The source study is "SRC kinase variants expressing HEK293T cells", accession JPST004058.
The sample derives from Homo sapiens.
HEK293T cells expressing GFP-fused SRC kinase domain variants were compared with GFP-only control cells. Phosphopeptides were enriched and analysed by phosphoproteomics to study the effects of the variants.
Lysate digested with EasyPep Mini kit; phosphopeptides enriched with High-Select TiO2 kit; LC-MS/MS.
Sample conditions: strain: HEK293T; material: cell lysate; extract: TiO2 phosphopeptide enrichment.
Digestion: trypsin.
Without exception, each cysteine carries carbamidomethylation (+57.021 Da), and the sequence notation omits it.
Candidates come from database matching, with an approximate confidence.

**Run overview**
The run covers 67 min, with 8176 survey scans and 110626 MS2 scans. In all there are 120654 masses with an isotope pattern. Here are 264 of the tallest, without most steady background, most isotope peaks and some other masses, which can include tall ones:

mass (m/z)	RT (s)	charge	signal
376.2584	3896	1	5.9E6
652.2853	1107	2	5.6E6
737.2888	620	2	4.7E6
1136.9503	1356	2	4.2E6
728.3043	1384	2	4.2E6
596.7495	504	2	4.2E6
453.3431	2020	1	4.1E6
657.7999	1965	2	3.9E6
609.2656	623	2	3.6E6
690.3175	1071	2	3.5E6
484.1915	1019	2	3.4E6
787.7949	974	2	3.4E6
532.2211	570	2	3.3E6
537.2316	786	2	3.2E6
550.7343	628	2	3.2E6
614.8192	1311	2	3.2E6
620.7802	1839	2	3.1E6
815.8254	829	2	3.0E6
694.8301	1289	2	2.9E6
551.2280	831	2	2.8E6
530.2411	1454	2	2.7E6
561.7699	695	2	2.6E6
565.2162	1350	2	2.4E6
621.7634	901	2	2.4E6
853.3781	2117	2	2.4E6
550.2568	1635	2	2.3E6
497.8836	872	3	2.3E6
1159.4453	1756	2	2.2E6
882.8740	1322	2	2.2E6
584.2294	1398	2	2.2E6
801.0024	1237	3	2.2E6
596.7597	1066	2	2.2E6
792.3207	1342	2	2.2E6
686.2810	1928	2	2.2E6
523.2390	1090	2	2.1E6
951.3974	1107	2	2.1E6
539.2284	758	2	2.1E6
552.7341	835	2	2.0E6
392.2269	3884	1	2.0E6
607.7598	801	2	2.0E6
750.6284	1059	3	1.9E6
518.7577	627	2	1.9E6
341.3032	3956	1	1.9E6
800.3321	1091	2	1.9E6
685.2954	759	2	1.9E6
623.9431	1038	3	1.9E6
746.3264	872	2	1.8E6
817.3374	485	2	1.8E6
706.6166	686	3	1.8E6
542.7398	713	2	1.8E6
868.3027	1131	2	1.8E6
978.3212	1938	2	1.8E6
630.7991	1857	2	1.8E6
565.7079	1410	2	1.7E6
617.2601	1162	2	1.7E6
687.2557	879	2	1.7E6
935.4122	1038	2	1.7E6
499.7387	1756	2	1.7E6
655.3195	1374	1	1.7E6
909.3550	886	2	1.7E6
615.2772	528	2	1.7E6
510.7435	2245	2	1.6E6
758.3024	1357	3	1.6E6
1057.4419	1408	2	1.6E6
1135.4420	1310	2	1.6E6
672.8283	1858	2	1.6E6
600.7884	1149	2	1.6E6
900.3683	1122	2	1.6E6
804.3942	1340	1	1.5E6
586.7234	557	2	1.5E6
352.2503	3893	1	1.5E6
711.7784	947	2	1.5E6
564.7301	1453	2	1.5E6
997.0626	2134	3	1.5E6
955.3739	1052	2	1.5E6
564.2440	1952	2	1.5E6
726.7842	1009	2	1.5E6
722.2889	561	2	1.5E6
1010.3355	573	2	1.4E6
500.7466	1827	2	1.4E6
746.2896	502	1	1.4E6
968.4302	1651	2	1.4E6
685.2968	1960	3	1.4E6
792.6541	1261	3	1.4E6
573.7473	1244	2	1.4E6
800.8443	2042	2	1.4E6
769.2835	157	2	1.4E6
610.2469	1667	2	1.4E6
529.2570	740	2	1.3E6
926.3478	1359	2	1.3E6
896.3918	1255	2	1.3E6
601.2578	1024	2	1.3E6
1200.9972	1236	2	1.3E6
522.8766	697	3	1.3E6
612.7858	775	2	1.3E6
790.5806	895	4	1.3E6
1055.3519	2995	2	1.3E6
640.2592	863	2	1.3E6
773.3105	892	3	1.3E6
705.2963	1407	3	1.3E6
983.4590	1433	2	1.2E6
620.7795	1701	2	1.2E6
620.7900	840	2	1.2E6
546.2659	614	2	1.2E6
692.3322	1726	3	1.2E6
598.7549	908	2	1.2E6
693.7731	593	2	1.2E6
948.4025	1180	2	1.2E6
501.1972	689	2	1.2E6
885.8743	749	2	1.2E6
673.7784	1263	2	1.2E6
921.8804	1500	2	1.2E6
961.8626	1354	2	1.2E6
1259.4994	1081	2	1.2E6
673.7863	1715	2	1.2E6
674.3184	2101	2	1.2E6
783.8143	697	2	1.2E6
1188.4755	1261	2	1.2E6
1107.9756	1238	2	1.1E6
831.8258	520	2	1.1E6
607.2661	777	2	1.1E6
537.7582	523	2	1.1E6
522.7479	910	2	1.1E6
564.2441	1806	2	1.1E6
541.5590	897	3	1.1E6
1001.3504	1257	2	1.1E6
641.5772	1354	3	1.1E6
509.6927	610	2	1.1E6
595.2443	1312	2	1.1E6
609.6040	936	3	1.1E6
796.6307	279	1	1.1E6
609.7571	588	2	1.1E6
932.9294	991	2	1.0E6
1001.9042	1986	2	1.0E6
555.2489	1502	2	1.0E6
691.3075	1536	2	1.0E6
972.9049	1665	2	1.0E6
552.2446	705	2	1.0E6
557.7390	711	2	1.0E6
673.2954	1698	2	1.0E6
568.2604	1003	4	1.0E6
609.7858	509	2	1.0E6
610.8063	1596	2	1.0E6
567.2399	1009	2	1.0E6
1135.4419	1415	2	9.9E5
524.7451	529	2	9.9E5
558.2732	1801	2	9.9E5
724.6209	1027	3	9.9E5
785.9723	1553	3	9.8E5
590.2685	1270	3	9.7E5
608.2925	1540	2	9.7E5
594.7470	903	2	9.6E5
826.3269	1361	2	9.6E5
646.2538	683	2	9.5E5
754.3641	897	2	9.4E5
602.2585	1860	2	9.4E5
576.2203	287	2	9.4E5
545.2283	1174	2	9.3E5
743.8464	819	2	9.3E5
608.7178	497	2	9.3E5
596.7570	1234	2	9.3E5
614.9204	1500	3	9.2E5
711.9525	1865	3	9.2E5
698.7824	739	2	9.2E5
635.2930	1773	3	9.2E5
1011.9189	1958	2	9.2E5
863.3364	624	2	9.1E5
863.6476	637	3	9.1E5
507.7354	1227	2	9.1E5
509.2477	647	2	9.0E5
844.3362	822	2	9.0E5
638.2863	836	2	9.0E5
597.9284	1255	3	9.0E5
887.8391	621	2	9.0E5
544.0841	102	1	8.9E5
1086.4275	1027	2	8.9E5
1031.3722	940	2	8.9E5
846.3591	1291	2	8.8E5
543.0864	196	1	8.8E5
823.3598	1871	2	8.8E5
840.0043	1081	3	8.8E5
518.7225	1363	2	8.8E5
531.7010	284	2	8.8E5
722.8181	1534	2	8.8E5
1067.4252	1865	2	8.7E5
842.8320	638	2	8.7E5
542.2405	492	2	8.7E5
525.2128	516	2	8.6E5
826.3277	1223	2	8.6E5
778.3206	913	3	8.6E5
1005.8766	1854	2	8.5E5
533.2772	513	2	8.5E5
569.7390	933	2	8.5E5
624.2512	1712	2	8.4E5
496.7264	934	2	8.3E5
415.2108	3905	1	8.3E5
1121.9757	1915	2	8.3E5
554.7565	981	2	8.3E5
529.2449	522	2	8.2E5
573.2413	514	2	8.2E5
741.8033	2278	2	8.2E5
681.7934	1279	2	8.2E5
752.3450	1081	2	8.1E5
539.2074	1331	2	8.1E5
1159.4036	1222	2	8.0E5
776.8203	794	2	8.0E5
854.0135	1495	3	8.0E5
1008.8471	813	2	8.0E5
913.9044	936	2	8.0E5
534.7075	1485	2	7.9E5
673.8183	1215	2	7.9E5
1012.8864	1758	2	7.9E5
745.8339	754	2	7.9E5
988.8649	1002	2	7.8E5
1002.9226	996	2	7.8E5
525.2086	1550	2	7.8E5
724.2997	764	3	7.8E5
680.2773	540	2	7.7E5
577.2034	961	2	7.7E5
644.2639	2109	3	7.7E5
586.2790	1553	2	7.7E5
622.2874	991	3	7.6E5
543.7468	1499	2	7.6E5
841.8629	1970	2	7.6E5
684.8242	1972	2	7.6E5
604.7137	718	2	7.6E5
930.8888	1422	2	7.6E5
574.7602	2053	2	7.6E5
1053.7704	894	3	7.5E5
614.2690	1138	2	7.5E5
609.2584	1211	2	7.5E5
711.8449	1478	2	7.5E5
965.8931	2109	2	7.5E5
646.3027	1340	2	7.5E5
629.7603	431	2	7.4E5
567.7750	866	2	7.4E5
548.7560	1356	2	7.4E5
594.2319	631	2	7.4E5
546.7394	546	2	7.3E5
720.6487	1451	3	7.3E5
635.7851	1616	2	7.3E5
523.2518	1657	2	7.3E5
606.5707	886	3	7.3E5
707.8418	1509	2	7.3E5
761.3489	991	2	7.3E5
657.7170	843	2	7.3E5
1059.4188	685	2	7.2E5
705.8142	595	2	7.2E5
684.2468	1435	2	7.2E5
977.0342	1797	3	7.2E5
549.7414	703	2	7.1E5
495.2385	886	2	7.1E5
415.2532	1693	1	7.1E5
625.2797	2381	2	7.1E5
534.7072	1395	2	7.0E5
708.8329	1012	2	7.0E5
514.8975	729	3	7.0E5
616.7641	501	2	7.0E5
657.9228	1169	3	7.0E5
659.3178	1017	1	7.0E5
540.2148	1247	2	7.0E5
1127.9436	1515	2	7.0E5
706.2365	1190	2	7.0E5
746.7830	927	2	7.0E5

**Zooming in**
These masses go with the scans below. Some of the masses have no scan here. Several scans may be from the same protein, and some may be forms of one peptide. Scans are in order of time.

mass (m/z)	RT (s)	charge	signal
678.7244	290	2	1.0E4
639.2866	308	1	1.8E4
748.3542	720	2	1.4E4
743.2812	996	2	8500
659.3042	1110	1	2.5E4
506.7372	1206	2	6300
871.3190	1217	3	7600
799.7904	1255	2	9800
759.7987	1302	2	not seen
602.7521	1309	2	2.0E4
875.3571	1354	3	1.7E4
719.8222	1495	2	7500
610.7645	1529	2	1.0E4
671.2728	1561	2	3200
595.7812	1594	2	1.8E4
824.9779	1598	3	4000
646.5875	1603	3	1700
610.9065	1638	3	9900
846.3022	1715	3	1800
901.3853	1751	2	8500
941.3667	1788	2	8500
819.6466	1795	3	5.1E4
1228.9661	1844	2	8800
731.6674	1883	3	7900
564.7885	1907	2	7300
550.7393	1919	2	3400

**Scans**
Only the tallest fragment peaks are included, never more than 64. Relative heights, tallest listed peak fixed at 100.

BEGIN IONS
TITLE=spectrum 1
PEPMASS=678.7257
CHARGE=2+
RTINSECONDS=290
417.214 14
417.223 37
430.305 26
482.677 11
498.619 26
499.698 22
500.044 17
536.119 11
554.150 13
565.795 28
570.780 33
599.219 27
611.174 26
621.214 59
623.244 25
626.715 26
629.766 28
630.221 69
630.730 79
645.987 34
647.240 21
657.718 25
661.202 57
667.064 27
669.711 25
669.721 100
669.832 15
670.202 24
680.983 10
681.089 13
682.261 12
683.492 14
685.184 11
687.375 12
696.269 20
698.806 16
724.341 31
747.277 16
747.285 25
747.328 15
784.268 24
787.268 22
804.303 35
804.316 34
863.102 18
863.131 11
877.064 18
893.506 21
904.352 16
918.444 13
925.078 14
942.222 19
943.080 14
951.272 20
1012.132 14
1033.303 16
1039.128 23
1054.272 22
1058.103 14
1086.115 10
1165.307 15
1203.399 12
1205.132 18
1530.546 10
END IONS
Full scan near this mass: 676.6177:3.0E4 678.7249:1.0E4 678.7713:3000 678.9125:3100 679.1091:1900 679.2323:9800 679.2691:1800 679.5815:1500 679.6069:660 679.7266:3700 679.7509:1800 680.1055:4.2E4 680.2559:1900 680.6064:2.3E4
Annotated peaks: 417.223 y4, 499.698 y9²⁺, 621.214 y10²⁺, 669.721 parent-H2O²⁺, 747.285 y6, 804.303 y7, 1054.272 b9, 1165.307 b10-NH3
Proposed sequence: DY[Phospho]GHGSY[Phospho]GGQR
Probability: 0.99
Next best: -

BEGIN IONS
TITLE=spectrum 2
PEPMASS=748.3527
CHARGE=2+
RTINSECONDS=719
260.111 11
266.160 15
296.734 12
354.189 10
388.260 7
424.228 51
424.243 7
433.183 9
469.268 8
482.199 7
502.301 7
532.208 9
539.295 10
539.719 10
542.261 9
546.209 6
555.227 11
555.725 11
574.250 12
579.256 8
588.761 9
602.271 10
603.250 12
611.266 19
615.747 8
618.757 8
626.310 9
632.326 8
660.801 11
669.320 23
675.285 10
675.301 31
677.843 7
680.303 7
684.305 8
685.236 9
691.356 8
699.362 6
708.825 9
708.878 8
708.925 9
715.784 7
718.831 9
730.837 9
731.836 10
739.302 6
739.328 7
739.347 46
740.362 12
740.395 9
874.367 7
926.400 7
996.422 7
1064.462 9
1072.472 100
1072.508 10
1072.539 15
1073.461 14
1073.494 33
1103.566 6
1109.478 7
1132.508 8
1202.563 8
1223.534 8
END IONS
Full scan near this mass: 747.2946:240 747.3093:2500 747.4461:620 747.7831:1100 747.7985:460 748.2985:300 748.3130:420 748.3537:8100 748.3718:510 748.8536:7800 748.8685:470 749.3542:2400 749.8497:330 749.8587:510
Annotated peaks: 266.160 HK internal, 388.260 y3, 424.228 b4, 433.183 b7²⁺, 502.301 y4, 546.209 b9-NH3²⁺, 602.271 b10-H2O²⁺, 611.266 b10²⁺, 660.801 y10-NH3²⁺, 669.320 y10²⁺, 675.301 b11²⁺, 699.362 parent-H3PO4²⁺, 739.347 parent-H2O²⁺, 874.367 y6, 1072.472 y8
Proposed sequence: ASHKPTY[Phospho]ENLQK
Probability: 0.98
Next best: -

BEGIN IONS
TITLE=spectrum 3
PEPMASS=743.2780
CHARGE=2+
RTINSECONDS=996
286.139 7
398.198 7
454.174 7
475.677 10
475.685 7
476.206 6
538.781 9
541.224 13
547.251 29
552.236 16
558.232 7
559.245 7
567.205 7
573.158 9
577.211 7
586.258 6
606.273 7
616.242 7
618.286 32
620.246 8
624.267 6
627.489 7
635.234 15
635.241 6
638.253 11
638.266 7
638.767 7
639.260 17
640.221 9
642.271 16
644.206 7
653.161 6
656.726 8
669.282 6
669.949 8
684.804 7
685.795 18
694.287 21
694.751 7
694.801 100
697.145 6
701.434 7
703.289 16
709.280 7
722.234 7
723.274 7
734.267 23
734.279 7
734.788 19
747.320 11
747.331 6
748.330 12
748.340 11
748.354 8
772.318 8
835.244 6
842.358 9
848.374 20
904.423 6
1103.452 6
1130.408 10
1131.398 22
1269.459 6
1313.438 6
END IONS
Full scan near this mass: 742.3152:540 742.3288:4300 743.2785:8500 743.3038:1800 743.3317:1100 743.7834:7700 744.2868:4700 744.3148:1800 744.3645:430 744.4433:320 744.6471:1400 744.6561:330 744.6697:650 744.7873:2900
Annotated peaks: 475.685 y6²⁺, 606.273 y4, 635.241 y9²⁺, 694.287 parent-H3PO4²⁺, 734.267 parent-H2O²⁺, 1269.459 y9
Proposed sequence: SEGFDTY[Phospho]RCDR
Probability: 0.55
Next best: SEGFDT[Phospho]YRCDR (confidence 0.30)
These differ only in where the modification sits.

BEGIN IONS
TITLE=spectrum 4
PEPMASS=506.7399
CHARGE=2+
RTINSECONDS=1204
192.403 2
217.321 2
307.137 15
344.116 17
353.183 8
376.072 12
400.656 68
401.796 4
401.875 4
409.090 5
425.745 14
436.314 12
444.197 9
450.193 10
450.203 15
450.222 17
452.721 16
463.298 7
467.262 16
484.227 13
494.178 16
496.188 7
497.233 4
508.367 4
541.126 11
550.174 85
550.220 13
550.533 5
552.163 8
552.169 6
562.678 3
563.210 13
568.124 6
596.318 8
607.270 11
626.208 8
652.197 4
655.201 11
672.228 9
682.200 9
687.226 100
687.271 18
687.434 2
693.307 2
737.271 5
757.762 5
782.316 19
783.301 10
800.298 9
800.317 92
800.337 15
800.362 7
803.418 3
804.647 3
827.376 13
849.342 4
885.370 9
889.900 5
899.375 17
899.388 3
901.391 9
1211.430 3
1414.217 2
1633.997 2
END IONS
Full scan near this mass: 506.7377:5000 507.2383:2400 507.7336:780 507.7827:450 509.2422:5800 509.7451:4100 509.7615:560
Annotated peaks: 307.137 y2, 344.116 y4²⁺, 400.656 y5²⁺, 450.193 y6²⁺, 463.298 b4, 494.178 LHY[Phospho] internal, 541.126 HY[Phospho]C internal, 550.174 y3, 687.226 y4, 783.301 y5-NH3, 800.317 y5, 899.388 y6
Proposed sequence: LVLHY[Phospho]CK
Probability: 0.99
Next best: -

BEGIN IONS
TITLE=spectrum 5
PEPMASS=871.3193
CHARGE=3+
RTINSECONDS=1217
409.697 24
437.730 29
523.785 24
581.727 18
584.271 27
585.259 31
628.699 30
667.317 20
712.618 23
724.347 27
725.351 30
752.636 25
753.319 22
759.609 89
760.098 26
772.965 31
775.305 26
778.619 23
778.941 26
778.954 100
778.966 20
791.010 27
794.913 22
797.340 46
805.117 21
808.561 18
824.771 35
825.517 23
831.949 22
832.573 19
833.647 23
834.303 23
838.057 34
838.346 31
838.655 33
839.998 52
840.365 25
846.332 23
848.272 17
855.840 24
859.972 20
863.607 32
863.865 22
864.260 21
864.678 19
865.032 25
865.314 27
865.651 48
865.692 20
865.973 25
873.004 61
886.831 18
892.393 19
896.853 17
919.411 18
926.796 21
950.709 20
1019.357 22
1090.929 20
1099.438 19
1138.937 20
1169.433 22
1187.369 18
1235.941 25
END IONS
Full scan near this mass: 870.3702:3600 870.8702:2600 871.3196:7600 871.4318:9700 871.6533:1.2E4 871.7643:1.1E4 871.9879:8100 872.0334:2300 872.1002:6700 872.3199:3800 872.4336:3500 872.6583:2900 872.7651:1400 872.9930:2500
Annotated peaks: 667.317 y6, 724.347 y7, 759.609 y20³⁺, 778.619 y21³⁺, 838.655 parent-H3PO4³⁺, 865.314 parent-H2O³⁺, 865.651 parent-NH3³⁺, 896.853 y16²⁺, 1138.937 y20²⁺
Proposed sequence: DYGPGSY[Phospho]GGMDRDY[Phospho]GHGSYGGQR
Probability: 0.25
Next best: DY[Phospho]GPGSYGGMDRDY[Phospho]GHGSYGGQR (confidence 0.25); DYGPGS[Phospho]YGGMDRDY[Phospho]GHGSYGGQR (confidence 0.05); other (confidence 0.45)
These differ only in where the modification sits.

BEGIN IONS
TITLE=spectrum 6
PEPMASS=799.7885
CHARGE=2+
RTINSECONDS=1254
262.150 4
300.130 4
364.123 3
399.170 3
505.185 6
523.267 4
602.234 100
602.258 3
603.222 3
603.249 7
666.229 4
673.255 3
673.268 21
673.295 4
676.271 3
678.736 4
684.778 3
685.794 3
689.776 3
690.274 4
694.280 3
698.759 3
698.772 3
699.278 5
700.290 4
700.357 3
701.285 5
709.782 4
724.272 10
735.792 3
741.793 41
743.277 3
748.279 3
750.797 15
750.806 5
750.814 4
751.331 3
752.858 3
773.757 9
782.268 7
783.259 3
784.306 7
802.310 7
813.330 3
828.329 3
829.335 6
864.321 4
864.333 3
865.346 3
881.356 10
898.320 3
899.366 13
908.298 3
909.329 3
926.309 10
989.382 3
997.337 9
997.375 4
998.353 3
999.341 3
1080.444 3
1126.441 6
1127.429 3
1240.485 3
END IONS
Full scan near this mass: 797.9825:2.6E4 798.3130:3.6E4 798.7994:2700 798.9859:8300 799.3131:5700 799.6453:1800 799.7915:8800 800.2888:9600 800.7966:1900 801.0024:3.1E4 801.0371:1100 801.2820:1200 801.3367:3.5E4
Annotated peaks: 262.150 y2, 300.130 b3, 505.185 y3, 602.234 y4, 673.268 y5, 678.736 y11²⁺, 699.278 b7-H3PO4, 750.797 parent-H3PO4²⁺, 784.306 y6-H2O, 802.310 y6, 828.329 b8-H3PO4, 899.366 b9-H3PO4, 908.298 b8-H2O, 926.309 b8, 997.337 b9
Proposed sequence: NQGGS[Phospho]SWEAPY[Phospho]SR
Probability: 0.55
Next best: NQGGSS[Phospho]WEAPY[Phospho]SR (confidence 0.45)
These differ only in where the modification sits.

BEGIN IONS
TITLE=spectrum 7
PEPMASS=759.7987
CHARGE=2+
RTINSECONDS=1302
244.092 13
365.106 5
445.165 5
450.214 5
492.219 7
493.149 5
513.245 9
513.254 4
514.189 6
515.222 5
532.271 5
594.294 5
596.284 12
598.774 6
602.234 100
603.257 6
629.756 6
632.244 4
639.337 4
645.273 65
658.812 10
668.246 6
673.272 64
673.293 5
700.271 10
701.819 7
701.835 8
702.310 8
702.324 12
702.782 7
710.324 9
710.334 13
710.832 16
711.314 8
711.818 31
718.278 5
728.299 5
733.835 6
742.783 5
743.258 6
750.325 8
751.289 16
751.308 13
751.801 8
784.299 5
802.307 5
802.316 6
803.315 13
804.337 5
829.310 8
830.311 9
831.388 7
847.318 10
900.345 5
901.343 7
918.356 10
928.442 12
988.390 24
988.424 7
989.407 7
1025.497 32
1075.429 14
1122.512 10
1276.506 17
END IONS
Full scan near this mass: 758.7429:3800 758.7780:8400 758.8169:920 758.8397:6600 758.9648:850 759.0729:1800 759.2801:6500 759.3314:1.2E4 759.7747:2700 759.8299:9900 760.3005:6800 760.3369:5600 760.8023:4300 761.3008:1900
Annotated peaks: 514.189 b6-NH3, 602.234 y4, 629.756 y11-H2O²⁺, 673.272 y5, 700.271 b7-NH3, 702.782 y12²⁺, 751.289 parent-NH3²⁺, 784.299 y6-H2O, 802.316 y6, 829.310 b8-NH3, 900.345 b9-NH3, 988.390 y7, 1075.429 y8, 1276.506 y11
Proposed sequence: NQGGSSWEAPY[Phospho]SR
Probability: 0.90
Next best: -

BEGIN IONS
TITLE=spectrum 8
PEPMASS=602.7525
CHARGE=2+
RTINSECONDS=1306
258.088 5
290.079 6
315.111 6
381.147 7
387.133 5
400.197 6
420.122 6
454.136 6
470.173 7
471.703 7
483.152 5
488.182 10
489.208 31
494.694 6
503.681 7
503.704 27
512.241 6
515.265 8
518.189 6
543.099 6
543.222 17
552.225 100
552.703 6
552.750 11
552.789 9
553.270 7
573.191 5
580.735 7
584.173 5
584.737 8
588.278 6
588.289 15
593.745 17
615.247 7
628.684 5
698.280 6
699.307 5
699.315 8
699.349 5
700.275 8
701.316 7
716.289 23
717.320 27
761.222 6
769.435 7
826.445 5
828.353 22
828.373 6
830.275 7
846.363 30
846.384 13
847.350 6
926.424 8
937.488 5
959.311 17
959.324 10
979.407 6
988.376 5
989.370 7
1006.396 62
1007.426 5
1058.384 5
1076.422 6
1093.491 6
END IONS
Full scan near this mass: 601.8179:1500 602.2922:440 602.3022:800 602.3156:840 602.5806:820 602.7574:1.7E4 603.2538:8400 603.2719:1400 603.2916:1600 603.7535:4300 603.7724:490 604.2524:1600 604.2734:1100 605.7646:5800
Annotated peaks: 290.079 CE internal, 387.133 PCE internal, 470.173 b4-H2O, 488.182 b4, 489.208 y3, 494.694 y7-H2O²⁺, 503.704 y7²⁺, 518.189 CEEV internal, 543.222 y8-H2O²⁺, 552.225 y8²⁺, 588.278 y4, 593.745 parent-H2O²⁺, 615.247 PCEEV internal, 698.280 b6-H2O, 699.315 y5-H2O, 716.289 b6, 717.320 y5, 828.353 y6-H2O, 846.363 y6, 959.324 b7, 988.376 y7-H2O, 989.370 y7-NH3, 1006.396 y7, 1058.384 b8
Proposed sequence: TPCEEVY[Phospho]VK
Probability: 0.99
Next best: -

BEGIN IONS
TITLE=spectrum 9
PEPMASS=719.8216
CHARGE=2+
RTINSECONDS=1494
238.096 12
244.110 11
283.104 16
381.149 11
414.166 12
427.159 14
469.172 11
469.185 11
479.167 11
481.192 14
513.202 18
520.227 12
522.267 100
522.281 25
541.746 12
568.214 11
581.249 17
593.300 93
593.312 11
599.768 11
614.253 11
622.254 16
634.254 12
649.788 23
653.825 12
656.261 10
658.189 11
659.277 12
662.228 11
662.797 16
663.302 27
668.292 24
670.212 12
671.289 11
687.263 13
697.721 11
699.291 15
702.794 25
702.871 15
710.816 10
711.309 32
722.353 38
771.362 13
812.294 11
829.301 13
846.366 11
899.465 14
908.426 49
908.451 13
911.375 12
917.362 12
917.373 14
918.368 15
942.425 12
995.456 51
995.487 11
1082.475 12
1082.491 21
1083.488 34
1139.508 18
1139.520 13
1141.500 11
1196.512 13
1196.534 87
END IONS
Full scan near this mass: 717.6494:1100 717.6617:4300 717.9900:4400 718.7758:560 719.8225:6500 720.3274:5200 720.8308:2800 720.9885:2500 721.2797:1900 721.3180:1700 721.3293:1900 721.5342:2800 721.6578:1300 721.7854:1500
Compared with scan 7, the neutral mass is about 79.95 Da lighter. Shifted by that mass: scan 7's y4 to 522.267, y6 to 722.353, y7 to 908.426, y8 to 995.456, y11 to 1196.534.
Annotated peaks: 283.104 b3-NH3, 427.159 b5-NH3, 513.202 b6-H2O, 522.267 y4, 541.746 y9²⁺, 593.300 y5, 662.797 y12²⁺, 699.291 b7-H2O, 710.816 parent-H2O²⁺, 711.309 parent-NH3²⁺, 722.353 y6, 829.301 b8-NH3, 908.426 y7, 917.373 b9, 995.456 y8, 1082.491 y9, 1139.508 y10, 1196.534 y11
Proposed sequence: NQGGSSWEAPYSR
Probability: 0.99
Next best: -

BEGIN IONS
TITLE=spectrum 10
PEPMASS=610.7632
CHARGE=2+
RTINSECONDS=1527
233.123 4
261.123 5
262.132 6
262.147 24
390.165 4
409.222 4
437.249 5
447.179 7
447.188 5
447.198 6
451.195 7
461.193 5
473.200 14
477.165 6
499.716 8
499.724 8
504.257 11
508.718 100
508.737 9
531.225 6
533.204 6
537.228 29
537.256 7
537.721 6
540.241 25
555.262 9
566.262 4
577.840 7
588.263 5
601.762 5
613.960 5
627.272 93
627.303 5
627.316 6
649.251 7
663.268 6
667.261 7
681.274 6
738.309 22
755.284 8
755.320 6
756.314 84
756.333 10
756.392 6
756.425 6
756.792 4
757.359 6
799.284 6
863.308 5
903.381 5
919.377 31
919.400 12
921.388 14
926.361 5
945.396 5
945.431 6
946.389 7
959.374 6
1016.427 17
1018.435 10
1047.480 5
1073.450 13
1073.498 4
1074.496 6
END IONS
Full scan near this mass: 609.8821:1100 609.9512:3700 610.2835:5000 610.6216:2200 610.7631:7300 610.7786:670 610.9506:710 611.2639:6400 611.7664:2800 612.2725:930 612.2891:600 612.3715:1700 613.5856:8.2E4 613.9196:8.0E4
Annotated peaks: 261.123 PY internal, 262.147 y2, 390.165 PYE internal, 447.188 GPYE internal, 447.198 b4-H2O, 499.716 y8-H2O²⁺, 508.718 y8²⁺, 537.228 y9²⁺, 540.241 y4, 601.762 parent-H2O²⁺, 627.272 y5, 663.268 b6-H2O, 738.309 y6-H2O, 755.284 PYESYD internal, 756.314 y6, 919.377 y7, 959.374 b8, 1016.427 y8, 1073.450 y9
Proposed sequence: FGPYESYDSR
Probability: 0.99
Next best: -

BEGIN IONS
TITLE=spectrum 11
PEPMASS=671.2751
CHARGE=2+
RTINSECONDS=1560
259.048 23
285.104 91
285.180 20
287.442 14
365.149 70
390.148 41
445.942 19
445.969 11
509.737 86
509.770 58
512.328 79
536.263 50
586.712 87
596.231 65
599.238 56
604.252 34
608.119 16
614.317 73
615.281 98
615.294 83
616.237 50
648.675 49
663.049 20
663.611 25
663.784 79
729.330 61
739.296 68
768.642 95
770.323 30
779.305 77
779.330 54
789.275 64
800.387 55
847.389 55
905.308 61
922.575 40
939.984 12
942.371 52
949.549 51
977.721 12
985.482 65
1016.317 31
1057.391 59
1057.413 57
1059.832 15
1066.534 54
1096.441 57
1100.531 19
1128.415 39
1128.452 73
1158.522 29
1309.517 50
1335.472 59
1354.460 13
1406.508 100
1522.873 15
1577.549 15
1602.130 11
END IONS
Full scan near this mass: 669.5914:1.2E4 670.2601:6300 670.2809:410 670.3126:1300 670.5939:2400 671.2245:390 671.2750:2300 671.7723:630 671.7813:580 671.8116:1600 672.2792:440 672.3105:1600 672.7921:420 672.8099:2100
Annotated peaks: 390.148 y2, 616.237 y4, 779.305 y5, 942.371 y6, 1057.391 y7, 1128.415 y8
Proposed sequence: NVADYYPEY[Phospho]K
Probability: 0.85
Next best: other (confidence 0.15)

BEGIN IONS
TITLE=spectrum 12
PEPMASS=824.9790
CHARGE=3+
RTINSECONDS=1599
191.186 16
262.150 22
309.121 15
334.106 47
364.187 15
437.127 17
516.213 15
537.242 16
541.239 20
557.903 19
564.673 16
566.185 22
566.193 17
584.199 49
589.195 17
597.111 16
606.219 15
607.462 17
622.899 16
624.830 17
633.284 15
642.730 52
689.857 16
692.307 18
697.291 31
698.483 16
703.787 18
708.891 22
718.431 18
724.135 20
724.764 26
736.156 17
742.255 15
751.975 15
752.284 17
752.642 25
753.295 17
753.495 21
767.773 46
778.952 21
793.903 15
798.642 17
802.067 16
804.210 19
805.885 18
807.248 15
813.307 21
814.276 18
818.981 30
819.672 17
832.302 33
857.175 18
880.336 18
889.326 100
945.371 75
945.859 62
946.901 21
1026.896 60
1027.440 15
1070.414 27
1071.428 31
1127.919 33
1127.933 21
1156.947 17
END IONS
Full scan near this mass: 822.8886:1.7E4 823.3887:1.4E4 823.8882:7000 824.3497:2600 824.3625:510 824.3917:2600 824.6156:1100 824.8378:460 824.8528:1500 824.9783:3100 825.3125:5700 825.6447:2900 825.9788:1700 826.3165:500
Annotated peaks: 262.150 y2, 334.106 b3, 364.187 SYL internal, 566.193 b5-H2O, 584.199 b5, 697.291 b6, 752.284 y21³⁺, 767.773 y15²⁺, 818.981 parent-H2O³⁺, 945.371 y18²⁺, 1026.896 y19²⁺, 1070.414 y20²⁺, 1127.933 y21²⁺
Proposed sequence: SMDSYLNQSY[Phospho]GM[Oxidation]DNHSGGGGGSR
Probability: 0.90
Next best: -

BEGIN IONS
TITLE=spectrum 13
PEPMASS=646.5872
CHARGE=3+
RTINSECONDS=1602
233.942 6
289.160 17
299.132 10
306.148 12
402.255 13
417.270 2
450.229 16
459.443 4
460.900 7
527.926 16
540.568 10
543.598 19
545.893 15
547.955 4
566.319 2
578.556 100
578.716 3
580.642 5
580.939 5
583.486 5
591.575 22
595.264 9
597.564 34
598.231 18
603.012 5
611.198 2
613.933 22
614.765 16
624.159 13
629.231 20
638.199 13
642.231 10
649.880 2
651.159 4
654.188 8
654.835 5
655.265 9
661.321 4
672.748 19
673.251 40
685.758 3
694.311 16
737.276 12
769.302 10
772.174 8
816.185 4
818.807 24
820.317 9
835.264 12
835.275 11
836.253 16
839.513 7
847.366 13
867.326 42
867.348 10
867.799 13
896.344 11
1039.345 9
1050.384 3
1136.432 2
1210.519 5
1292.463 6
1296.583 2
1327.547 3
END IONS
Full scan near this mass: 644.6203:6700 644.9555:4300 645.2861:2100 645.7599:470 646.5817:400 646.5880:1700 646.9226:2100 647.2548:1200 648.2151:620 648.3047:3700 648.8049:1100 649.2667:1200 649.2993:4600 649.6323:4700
Annotated peaks: 289.160 y3, 578.556 y14³⁺, 597.564 y15³⁺, 613.933 parent-H3PO4³⁺, 629.231 y10²⁺, 672.748 y11²⁺, 737.276 y12²⁺, 818.807 y13²⁺, 867.326 y14²⁺, 1039.345 b8
Proposed sequence: FGPYESY[Phospho]DSRSS[Phospho]LGGR
Probability: 0.30
Next best: FGPYESY[Phospho]DSRS[Phospho]SLGGR (confidence 0.30); FGPYESY[Phospho]DS[Phospho]RSSLGGR (confidence 0.15); other (confidence 0.25)
These differ only in where the modification sits.

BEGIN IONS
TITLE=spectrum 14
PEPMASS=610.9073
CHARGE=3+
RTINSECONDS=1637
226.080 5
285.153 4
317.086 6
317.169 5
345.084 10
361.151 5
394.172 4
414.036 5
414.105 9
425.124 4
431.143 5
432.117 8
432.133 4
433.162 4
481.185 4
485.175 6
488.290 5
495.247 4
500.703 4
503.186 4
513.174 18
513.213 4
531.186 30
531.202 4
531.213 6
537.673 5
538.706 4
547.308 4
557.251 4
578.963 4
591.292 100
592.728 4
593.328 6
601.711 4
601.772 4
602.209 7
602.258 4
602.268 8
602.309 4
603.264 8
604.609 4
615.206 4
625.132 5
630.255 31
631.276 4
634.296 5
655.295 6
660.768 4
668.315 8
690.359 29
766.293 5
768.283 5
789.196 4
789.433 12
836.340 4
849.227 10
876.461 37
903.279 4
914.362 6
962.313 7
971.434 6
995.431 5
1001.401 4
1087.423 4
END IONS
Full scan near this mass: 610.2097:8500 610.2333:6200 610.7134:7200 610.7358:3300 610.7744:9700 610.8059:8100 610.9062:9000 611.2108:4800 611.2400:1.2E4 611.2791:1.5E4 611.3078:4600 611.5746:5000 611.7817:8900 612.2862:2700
Annotated peaks: 226.080 b2-H2O, 495.247 y4-NH3, 500.703 y8²⁺, 668.315 y6-H3PO4, 766.293 y6, 768.283 b13-H2O²⁺, 1087.423 y9
Proposed sequence: ENYSSYSSFSS[Phospho]PHMK
Probability: 0.45
Next best: ENYSSYSSFS[Phospho]SPHMK (confidence 0.10); other (confidence 0.45)
These differ only in where the modification sits.

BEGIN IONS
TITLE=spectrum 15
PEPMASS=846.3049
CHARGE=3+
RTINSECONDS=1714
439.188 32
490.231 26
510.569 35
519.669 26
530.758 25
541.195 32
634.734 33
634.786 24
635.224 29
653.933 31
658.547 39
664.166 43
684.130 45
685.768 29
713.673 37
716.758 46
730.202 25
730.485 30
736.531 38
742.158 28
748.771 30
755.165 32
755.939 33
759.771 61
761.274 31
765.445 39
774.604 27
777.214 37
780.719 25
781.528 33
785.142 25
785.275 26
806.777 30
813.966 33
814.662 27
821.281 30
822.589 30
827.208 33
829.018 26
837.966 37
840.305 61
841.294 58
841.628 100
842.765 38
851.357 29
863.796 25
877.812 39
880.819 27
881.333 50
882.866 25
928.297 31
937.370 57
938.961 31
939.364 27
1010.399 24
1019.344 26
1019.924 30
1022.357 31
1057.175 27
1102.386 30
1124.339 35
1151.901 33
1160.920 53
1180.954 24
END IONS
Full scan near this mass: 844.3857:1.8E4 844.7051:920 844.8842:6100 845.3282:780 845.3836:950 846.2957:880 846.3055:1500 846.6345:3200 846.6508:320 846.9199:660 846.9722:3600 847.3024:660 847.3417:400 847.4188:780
Annotated peaks: 490.231 y6, 664.166 b5, 759.771 y15²⁺, 840.305 parent-H2O³⁺, 880.819 y17²⁺, 937.370 y18²⁺, 1019.344 b8, 1102.386 y20²⁺
Proposed sequence: SMDSY[Phospho]LNQSY[Phospho]GMDNHSGGGGGSR
Probability: 0.50
Next best: SMDSY[Phospho]LNQSYGMDNHS[Phospho]GGGGGSR (confidence 0.05); other (confidence 0.45)
These differ only in where the modification sits.

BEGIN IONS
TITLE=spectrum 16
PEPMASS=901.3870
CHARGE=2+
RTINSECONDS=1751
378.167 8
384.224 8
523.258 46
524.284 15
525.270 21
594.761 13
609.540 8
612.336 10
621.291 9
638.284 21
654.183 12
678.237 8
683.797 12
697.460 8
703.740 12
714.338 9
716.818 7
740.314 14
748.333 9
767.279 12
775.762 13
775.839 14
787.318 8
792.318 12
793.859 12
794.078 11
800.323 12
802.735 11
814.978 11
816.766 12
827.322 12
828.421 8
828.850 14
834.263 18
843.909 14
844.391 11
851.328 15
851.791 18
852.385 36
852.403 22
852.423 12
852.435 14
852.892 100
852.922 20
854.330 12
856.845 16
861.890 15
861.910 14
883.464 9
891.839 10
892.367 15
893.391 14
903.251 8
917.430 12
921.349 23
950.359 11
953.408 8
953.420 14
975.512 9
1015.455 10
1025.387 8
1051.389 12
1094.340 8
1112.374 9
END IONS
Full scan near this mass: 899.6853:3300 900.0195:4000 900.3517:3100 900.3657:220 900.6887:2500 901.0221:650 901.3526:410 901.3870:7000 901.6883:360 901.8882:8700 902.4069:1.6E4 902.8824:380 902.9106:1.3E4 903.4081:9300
Annotated peaks: 523.258 y5, 594.761 y10²⁺, 638.284 y6, 714.338 y13-H3PO4²⁺, 852.385 parent-H3PO4²⁺, 892.367 parent-H2O²⁺, 953.408 b8-H3PO4, 1051.389 b8
Proposed sequence: FESSYRNS[Phospho]LDSFGGR
Probability: 0.45
Next best: FESS[Phospho]YRNSLDSFGGR (confidence 0.25); FES[Phospho]SYRNSLDSFGGR (confidence 0.15)
These differ only in where the modification sits.

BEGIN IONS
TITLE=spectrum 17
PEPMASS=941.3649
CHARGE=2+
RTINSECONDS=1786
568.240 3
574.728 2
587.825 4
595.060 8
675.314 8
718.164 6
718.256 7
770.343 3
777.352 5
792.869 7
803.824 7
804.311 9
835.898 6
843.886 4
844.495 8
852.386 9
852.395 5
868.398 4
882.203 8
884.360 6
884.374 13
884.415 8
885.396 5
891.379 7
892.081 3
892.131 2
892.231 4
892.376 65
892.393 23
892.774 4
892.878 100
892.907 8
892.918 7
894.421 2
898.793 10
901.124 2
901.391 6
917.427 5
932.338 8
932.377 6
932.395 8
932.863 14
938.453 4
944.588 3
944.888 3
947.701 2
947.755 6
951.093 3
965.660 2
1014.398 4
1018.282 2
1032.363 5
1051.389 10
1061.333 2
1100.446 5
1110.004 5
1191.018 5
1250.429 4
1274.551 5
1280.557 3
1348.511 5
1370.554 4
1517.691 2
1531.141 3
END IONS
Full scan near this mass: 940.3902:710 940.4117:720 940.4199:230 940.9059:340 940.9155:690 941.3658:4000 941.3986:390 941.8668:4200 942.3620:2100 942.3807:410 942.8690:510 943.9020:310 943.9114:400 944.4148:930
Annotated peaks: 718.256 y6, 770.343 b6, 884.374 b7, 892.376 parent-H3PO4²⁺, 892.878 parent-H3PO4²⁺ M+1, 932.863 parent-NH3²⁺, 1014.398 y9-H3PO4, 1051.389 b8, 1348.511 b11-H3PO4
Proposed sequence: FESSYRNS[Phospho]LDS[Phospho]FGGR
Probability: 0.75
Next best: FESSY[Phospho]RNSLDS[Phospho]FGGR (confidence 0.05); other (confidence 0.20)
These differ only in where the modification sits.

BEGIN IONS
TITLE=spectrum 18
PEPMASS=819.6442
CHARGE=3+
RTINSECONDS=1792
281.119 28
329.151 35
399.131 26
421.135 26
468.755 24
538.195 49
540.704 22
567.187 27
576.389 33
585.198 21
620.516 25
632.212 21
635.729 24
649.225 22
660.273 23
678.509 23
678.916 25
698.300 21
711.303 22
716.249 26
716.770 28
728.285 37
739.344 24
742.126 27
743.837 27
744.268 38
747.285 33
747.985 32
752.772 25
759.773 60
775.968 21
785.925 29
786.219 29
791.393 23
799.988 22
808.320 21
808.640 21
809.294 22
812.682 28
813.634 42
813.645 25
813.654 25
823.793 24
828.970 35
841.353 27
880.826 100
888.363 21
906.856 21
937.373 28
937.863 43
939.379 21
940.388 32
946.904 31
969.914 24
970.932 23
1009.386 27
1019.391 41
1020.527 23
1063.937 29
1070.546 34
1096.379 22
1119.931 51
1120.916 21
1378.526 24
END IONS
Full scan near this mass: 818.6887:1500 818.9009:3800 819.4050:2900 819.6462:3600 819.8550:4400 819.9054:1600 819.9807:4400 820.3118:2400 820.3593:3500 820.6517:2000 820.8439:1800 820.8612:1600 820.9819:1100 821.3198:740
Annotated peaks: 421.135 b4, 540.704 y11²⁺, 716.249 y14²⁺, 759.773 y15²⁺, 813.645 parent-H2O³⁺, 823.793 y16²⁺, 880.826 y17²⁺, 888.363 y18-H3PO4²⁺, 906.856 b16-H3PO4²⁺, 937.373 y18²⁺, 939.379 b8, 969.914 y19-H3PO4²⁺, 1009.386 b9-NH3, 1119.931 y21²⁺
Proposed sequence: SMDSYLNQSYGMDNHS[Phospho]GGGGGSR
Probability: 0.40
Next best: SMDSYLNQSY[Phospho]GMDNHSGGGGGSR (confidence 0.40); other (confidence 0.20)
These differ only in where the modification sits.

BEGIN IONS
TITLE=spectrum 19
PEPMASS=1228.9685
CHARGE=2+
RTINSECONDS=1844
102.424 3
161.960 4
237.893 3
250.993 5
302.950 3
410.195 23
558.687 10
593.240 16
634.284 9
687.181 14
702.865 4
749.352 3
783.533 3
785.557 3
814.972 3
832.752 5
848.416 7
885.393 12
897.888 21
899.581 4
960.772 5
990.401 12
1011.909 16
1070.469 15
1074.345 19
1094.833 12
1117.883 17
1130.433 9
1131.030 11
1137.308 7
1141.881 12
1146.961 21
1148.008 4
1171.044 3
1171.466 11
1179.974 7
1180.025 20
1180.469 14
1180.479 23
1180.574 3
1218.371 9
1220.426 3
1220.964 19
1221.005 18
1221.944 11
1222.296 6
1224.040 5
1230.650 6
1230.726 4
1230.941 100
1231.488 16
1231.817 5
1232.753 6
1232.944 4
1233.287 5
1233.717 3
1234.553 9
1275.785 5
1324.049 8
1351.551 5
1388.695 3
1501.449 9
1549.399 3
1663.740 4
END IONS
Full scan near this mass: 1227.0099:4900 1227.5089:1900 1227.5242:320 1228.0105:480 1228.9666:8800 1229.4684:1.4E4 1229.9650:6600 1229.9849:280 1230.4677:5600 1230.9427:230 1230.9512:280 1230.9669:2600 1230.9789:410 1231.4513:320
Annotated peaks: 634.284 y8, 885.393 y10, 1171.466 b10-H3PO4, 1179.974 parent-H3PO4²⁺, 1180.469 parent-H3PO4²⁺ M+1, 1351.551 y14
Proposed sequence: S[Phospho]MDSYLNQSYGMDNHSGGGGGSR
Probability: 0.40
Next best: SMDSY[Phospho]LNQSYGMDNHSGGGGGSR (confidence 0.10); SMDSYLNQS[Phospho]YGMDNHSGGGGGSR (confidence 0.05); other (confidence 0.45)
These differ only in where the modification sits.

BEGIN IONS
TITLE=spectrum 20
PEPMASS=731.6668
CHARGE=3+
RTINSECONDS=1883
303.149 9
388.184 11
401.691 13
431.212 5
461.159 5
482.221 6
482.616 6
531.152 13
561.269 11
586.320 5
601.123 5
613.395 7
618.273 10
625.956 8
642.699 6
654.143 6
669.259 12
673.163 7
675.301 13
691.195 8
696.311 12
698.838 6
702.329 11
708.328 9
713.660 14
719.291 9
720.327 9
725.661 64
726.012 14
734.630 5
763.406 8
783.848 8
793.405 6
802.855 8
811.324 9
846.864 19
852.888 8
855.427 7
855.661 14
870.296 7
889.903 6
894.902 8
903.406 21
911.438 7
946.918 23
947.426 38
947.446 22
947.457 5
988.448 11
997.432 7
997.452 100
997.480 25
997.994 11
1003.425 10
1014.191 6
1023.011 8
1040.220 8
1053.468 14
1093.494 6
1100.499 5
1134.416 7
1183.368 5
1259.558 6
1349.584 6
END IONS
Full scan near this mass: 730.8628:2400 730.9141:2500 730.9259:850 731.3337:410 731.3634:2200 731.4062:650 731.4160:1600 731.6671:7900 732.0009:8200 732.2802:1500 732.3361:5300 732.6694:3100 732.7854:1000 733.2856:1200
Annotated peaks: 388.184 b4, 431.212 TSLE internal, 586.320 y5, 725.661 parent-H2O³⁺, 811.324 y6-H2O, 846.864 y13²⁺, 894.902 y14-NH3²⁺, 903.406 y14²⁺, 946.918 y15²⁺, 947.426 y15²⁺ M+1, 988.448 y16-H2O²⁺, 997.452 y16²⁺, 1100.499 y8
Proposed sequence: AQTSLESQFTDRY[Phospho]PDNLK
Probability: 0.85
Next best: other (confidence 0.15)

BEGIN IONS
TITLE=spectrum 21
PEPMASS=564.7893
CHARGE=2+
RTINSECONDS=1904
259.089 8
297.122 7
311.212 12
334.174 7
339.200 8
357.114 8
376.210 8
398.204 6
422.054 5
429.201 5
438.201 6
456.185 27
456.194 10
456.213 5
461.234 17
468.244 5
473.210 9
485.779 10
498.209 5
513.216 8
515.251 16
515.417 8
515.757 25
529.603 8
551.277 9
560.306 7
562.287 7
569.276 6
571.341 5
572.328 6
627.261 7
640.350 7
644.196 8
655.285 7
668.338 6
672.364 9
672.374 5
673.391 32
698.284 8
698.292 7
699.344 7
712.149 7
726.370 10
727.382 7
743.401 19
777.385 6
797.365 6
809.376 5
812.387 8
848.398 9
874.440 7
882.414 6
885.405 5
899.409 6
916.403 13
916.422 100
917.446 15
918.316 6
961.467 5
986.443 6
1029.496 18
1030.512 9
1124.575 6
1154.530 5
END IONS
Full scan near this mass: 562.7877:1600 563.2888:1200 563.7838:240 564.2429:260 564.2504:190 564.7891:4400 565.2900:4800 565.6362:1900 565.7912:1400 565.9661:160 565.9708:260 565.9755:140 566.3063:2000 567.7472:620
Annotated peaks: 456.194 b3, 461.234 y4, 515.251 y8²⁺, 560.306 y5, 569.276 b4, 640.350 a5, 668.338 b5, 673.391 y6, 916.422 y7, 1029.496 y8
Proposed sequence: VLY[Phospho]LVQGEK
Probability: 0.99
Next best: -

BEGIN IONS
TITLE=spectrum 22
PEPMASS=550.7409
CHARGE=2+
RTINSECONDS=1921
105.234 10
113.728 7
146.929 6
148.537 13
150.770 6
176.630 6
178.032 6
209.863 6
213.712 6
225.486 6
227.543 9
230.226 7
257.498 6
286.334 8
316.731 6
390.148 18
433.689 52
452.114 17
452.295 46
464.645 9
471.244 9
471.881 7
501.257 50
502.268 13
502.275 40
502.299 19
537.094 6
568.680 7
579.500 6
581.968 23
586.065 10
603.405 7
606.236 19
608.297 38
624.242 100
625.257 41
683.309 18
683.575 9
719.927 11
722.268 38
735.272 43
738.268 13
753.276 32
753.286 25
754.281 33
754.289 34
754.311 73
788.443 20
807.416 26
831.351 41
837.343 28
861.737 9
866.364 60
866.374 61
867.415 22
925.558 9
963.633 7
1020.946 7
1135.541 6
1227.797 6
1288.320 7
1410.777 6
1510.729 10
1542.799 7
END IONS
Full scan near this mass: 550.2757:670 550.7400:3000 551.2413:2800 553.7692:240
Annotated peaks: 390.148 y2, 433.689 y6²⁺, 606.236 y4-H2O, 624.242 y4, 735.272 y5-H2O, 753.286 y5, 866.374 y6
Proposed sequence: AYLESFY[Phospho]K
Probability: 0.98
Next best: -

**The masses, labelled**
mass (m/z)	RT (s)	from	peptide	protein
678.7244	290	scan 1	DY[Phospho]GHGSY[Phospho]GGQR	ZNF326
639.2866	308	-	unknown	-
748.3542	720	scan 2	ASHKPTY[Phospho]ENLQK	OARD1
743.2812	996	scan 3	SEGFDTY[Phospho]RCDR (site uncertain)	PCNA
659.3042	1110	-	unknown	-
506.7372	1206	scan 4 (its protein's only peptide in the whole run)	LVLHY[Phospho]CK	ATG12 (rests on one peptide)
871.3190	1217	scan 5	DYGPGSY[Phospho]GGMDRDY[Phospho]GHGSYGGQR (only a guess)	ZNF326, if the peptide is right
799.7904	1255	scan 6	NQGGS[Phospho]SWEAPY[Phospho]SR (site uncertain)	ZNF326
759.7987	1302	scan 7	NQGGSSWEAPY[Phospho]SR	ZNF326
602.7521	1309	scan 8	TPCEEVY[Phospho]VK	FLNC
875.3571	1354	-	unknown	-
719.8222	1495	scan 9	NQGGSSWEAPYSR	ZNF326
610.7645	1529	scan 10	FGPYESYDSR	ZNF326
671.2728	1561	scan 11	NVADYYPEY[Phospho]K	ATP6V0D1
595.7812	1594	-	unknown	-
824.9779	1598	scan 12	SMDSYLNQSY[Phospho]GM[Oxidation]DNHSGGGGGSR	ZNF326
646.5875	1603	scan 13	FGPYESY[Phospho]DSRSS[Phospho]LGGR (only a guess)	ZNF326, if the peptide is right
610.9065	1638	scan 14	ENYSSYSSFSS[Phospho]PHMK (only a guess)	ZNF326, if the peptide is right
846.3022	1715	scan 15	SMDSY[Phospho]LNQSY[Phospho]GMDNHSGGGGGSR (uncertain)	ZNF326, if the peptide is right
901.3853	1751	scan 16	FESSYRNS[Phospho]LDSFGGR (site uncertain)	ZNF326
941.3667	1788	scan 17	FESSYRNS[Phospho]LDS[Phospho]FGGR (uncertain)	ZNF326, if the peptide is right
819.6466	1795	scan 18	SMDSYLNQSYGMDNHS[Phospho]GGGGGSR (site uncertain)	ZNF326
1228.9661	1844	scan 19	S[Phospho]MDSYLNQSYGMDNHSGGGGGSR (only a guess)	ZNF326, if the peptide is right
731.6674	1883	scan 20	AQTSLESQFTDRY[Phospho]PDNLK	CCDC59
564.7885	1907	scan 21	VLY[Phospho]LVQGEK	DCTN4
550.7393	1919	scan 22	AYLESFY[Phospho]K	ATP6V0D1

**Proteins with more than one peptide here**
- Scans 1, 6, 7, 9, 10, 12, 16 and 18: 5 peptides of DBIRD complex subunit ZNF326 (ZNF326, Q5BKZ1). These scans cover residues 37-80 and 111-138 of its 582 residues. Scans 5, 13, 14, 15, 17 and 19 may belong here too.
- Scans 11 and 22: 2 peptides of V-type proton ATPase subunit d 1 (ATP6V0D1, P61421). These scans cover residues 188-195 and 266-275 of its 351 residues.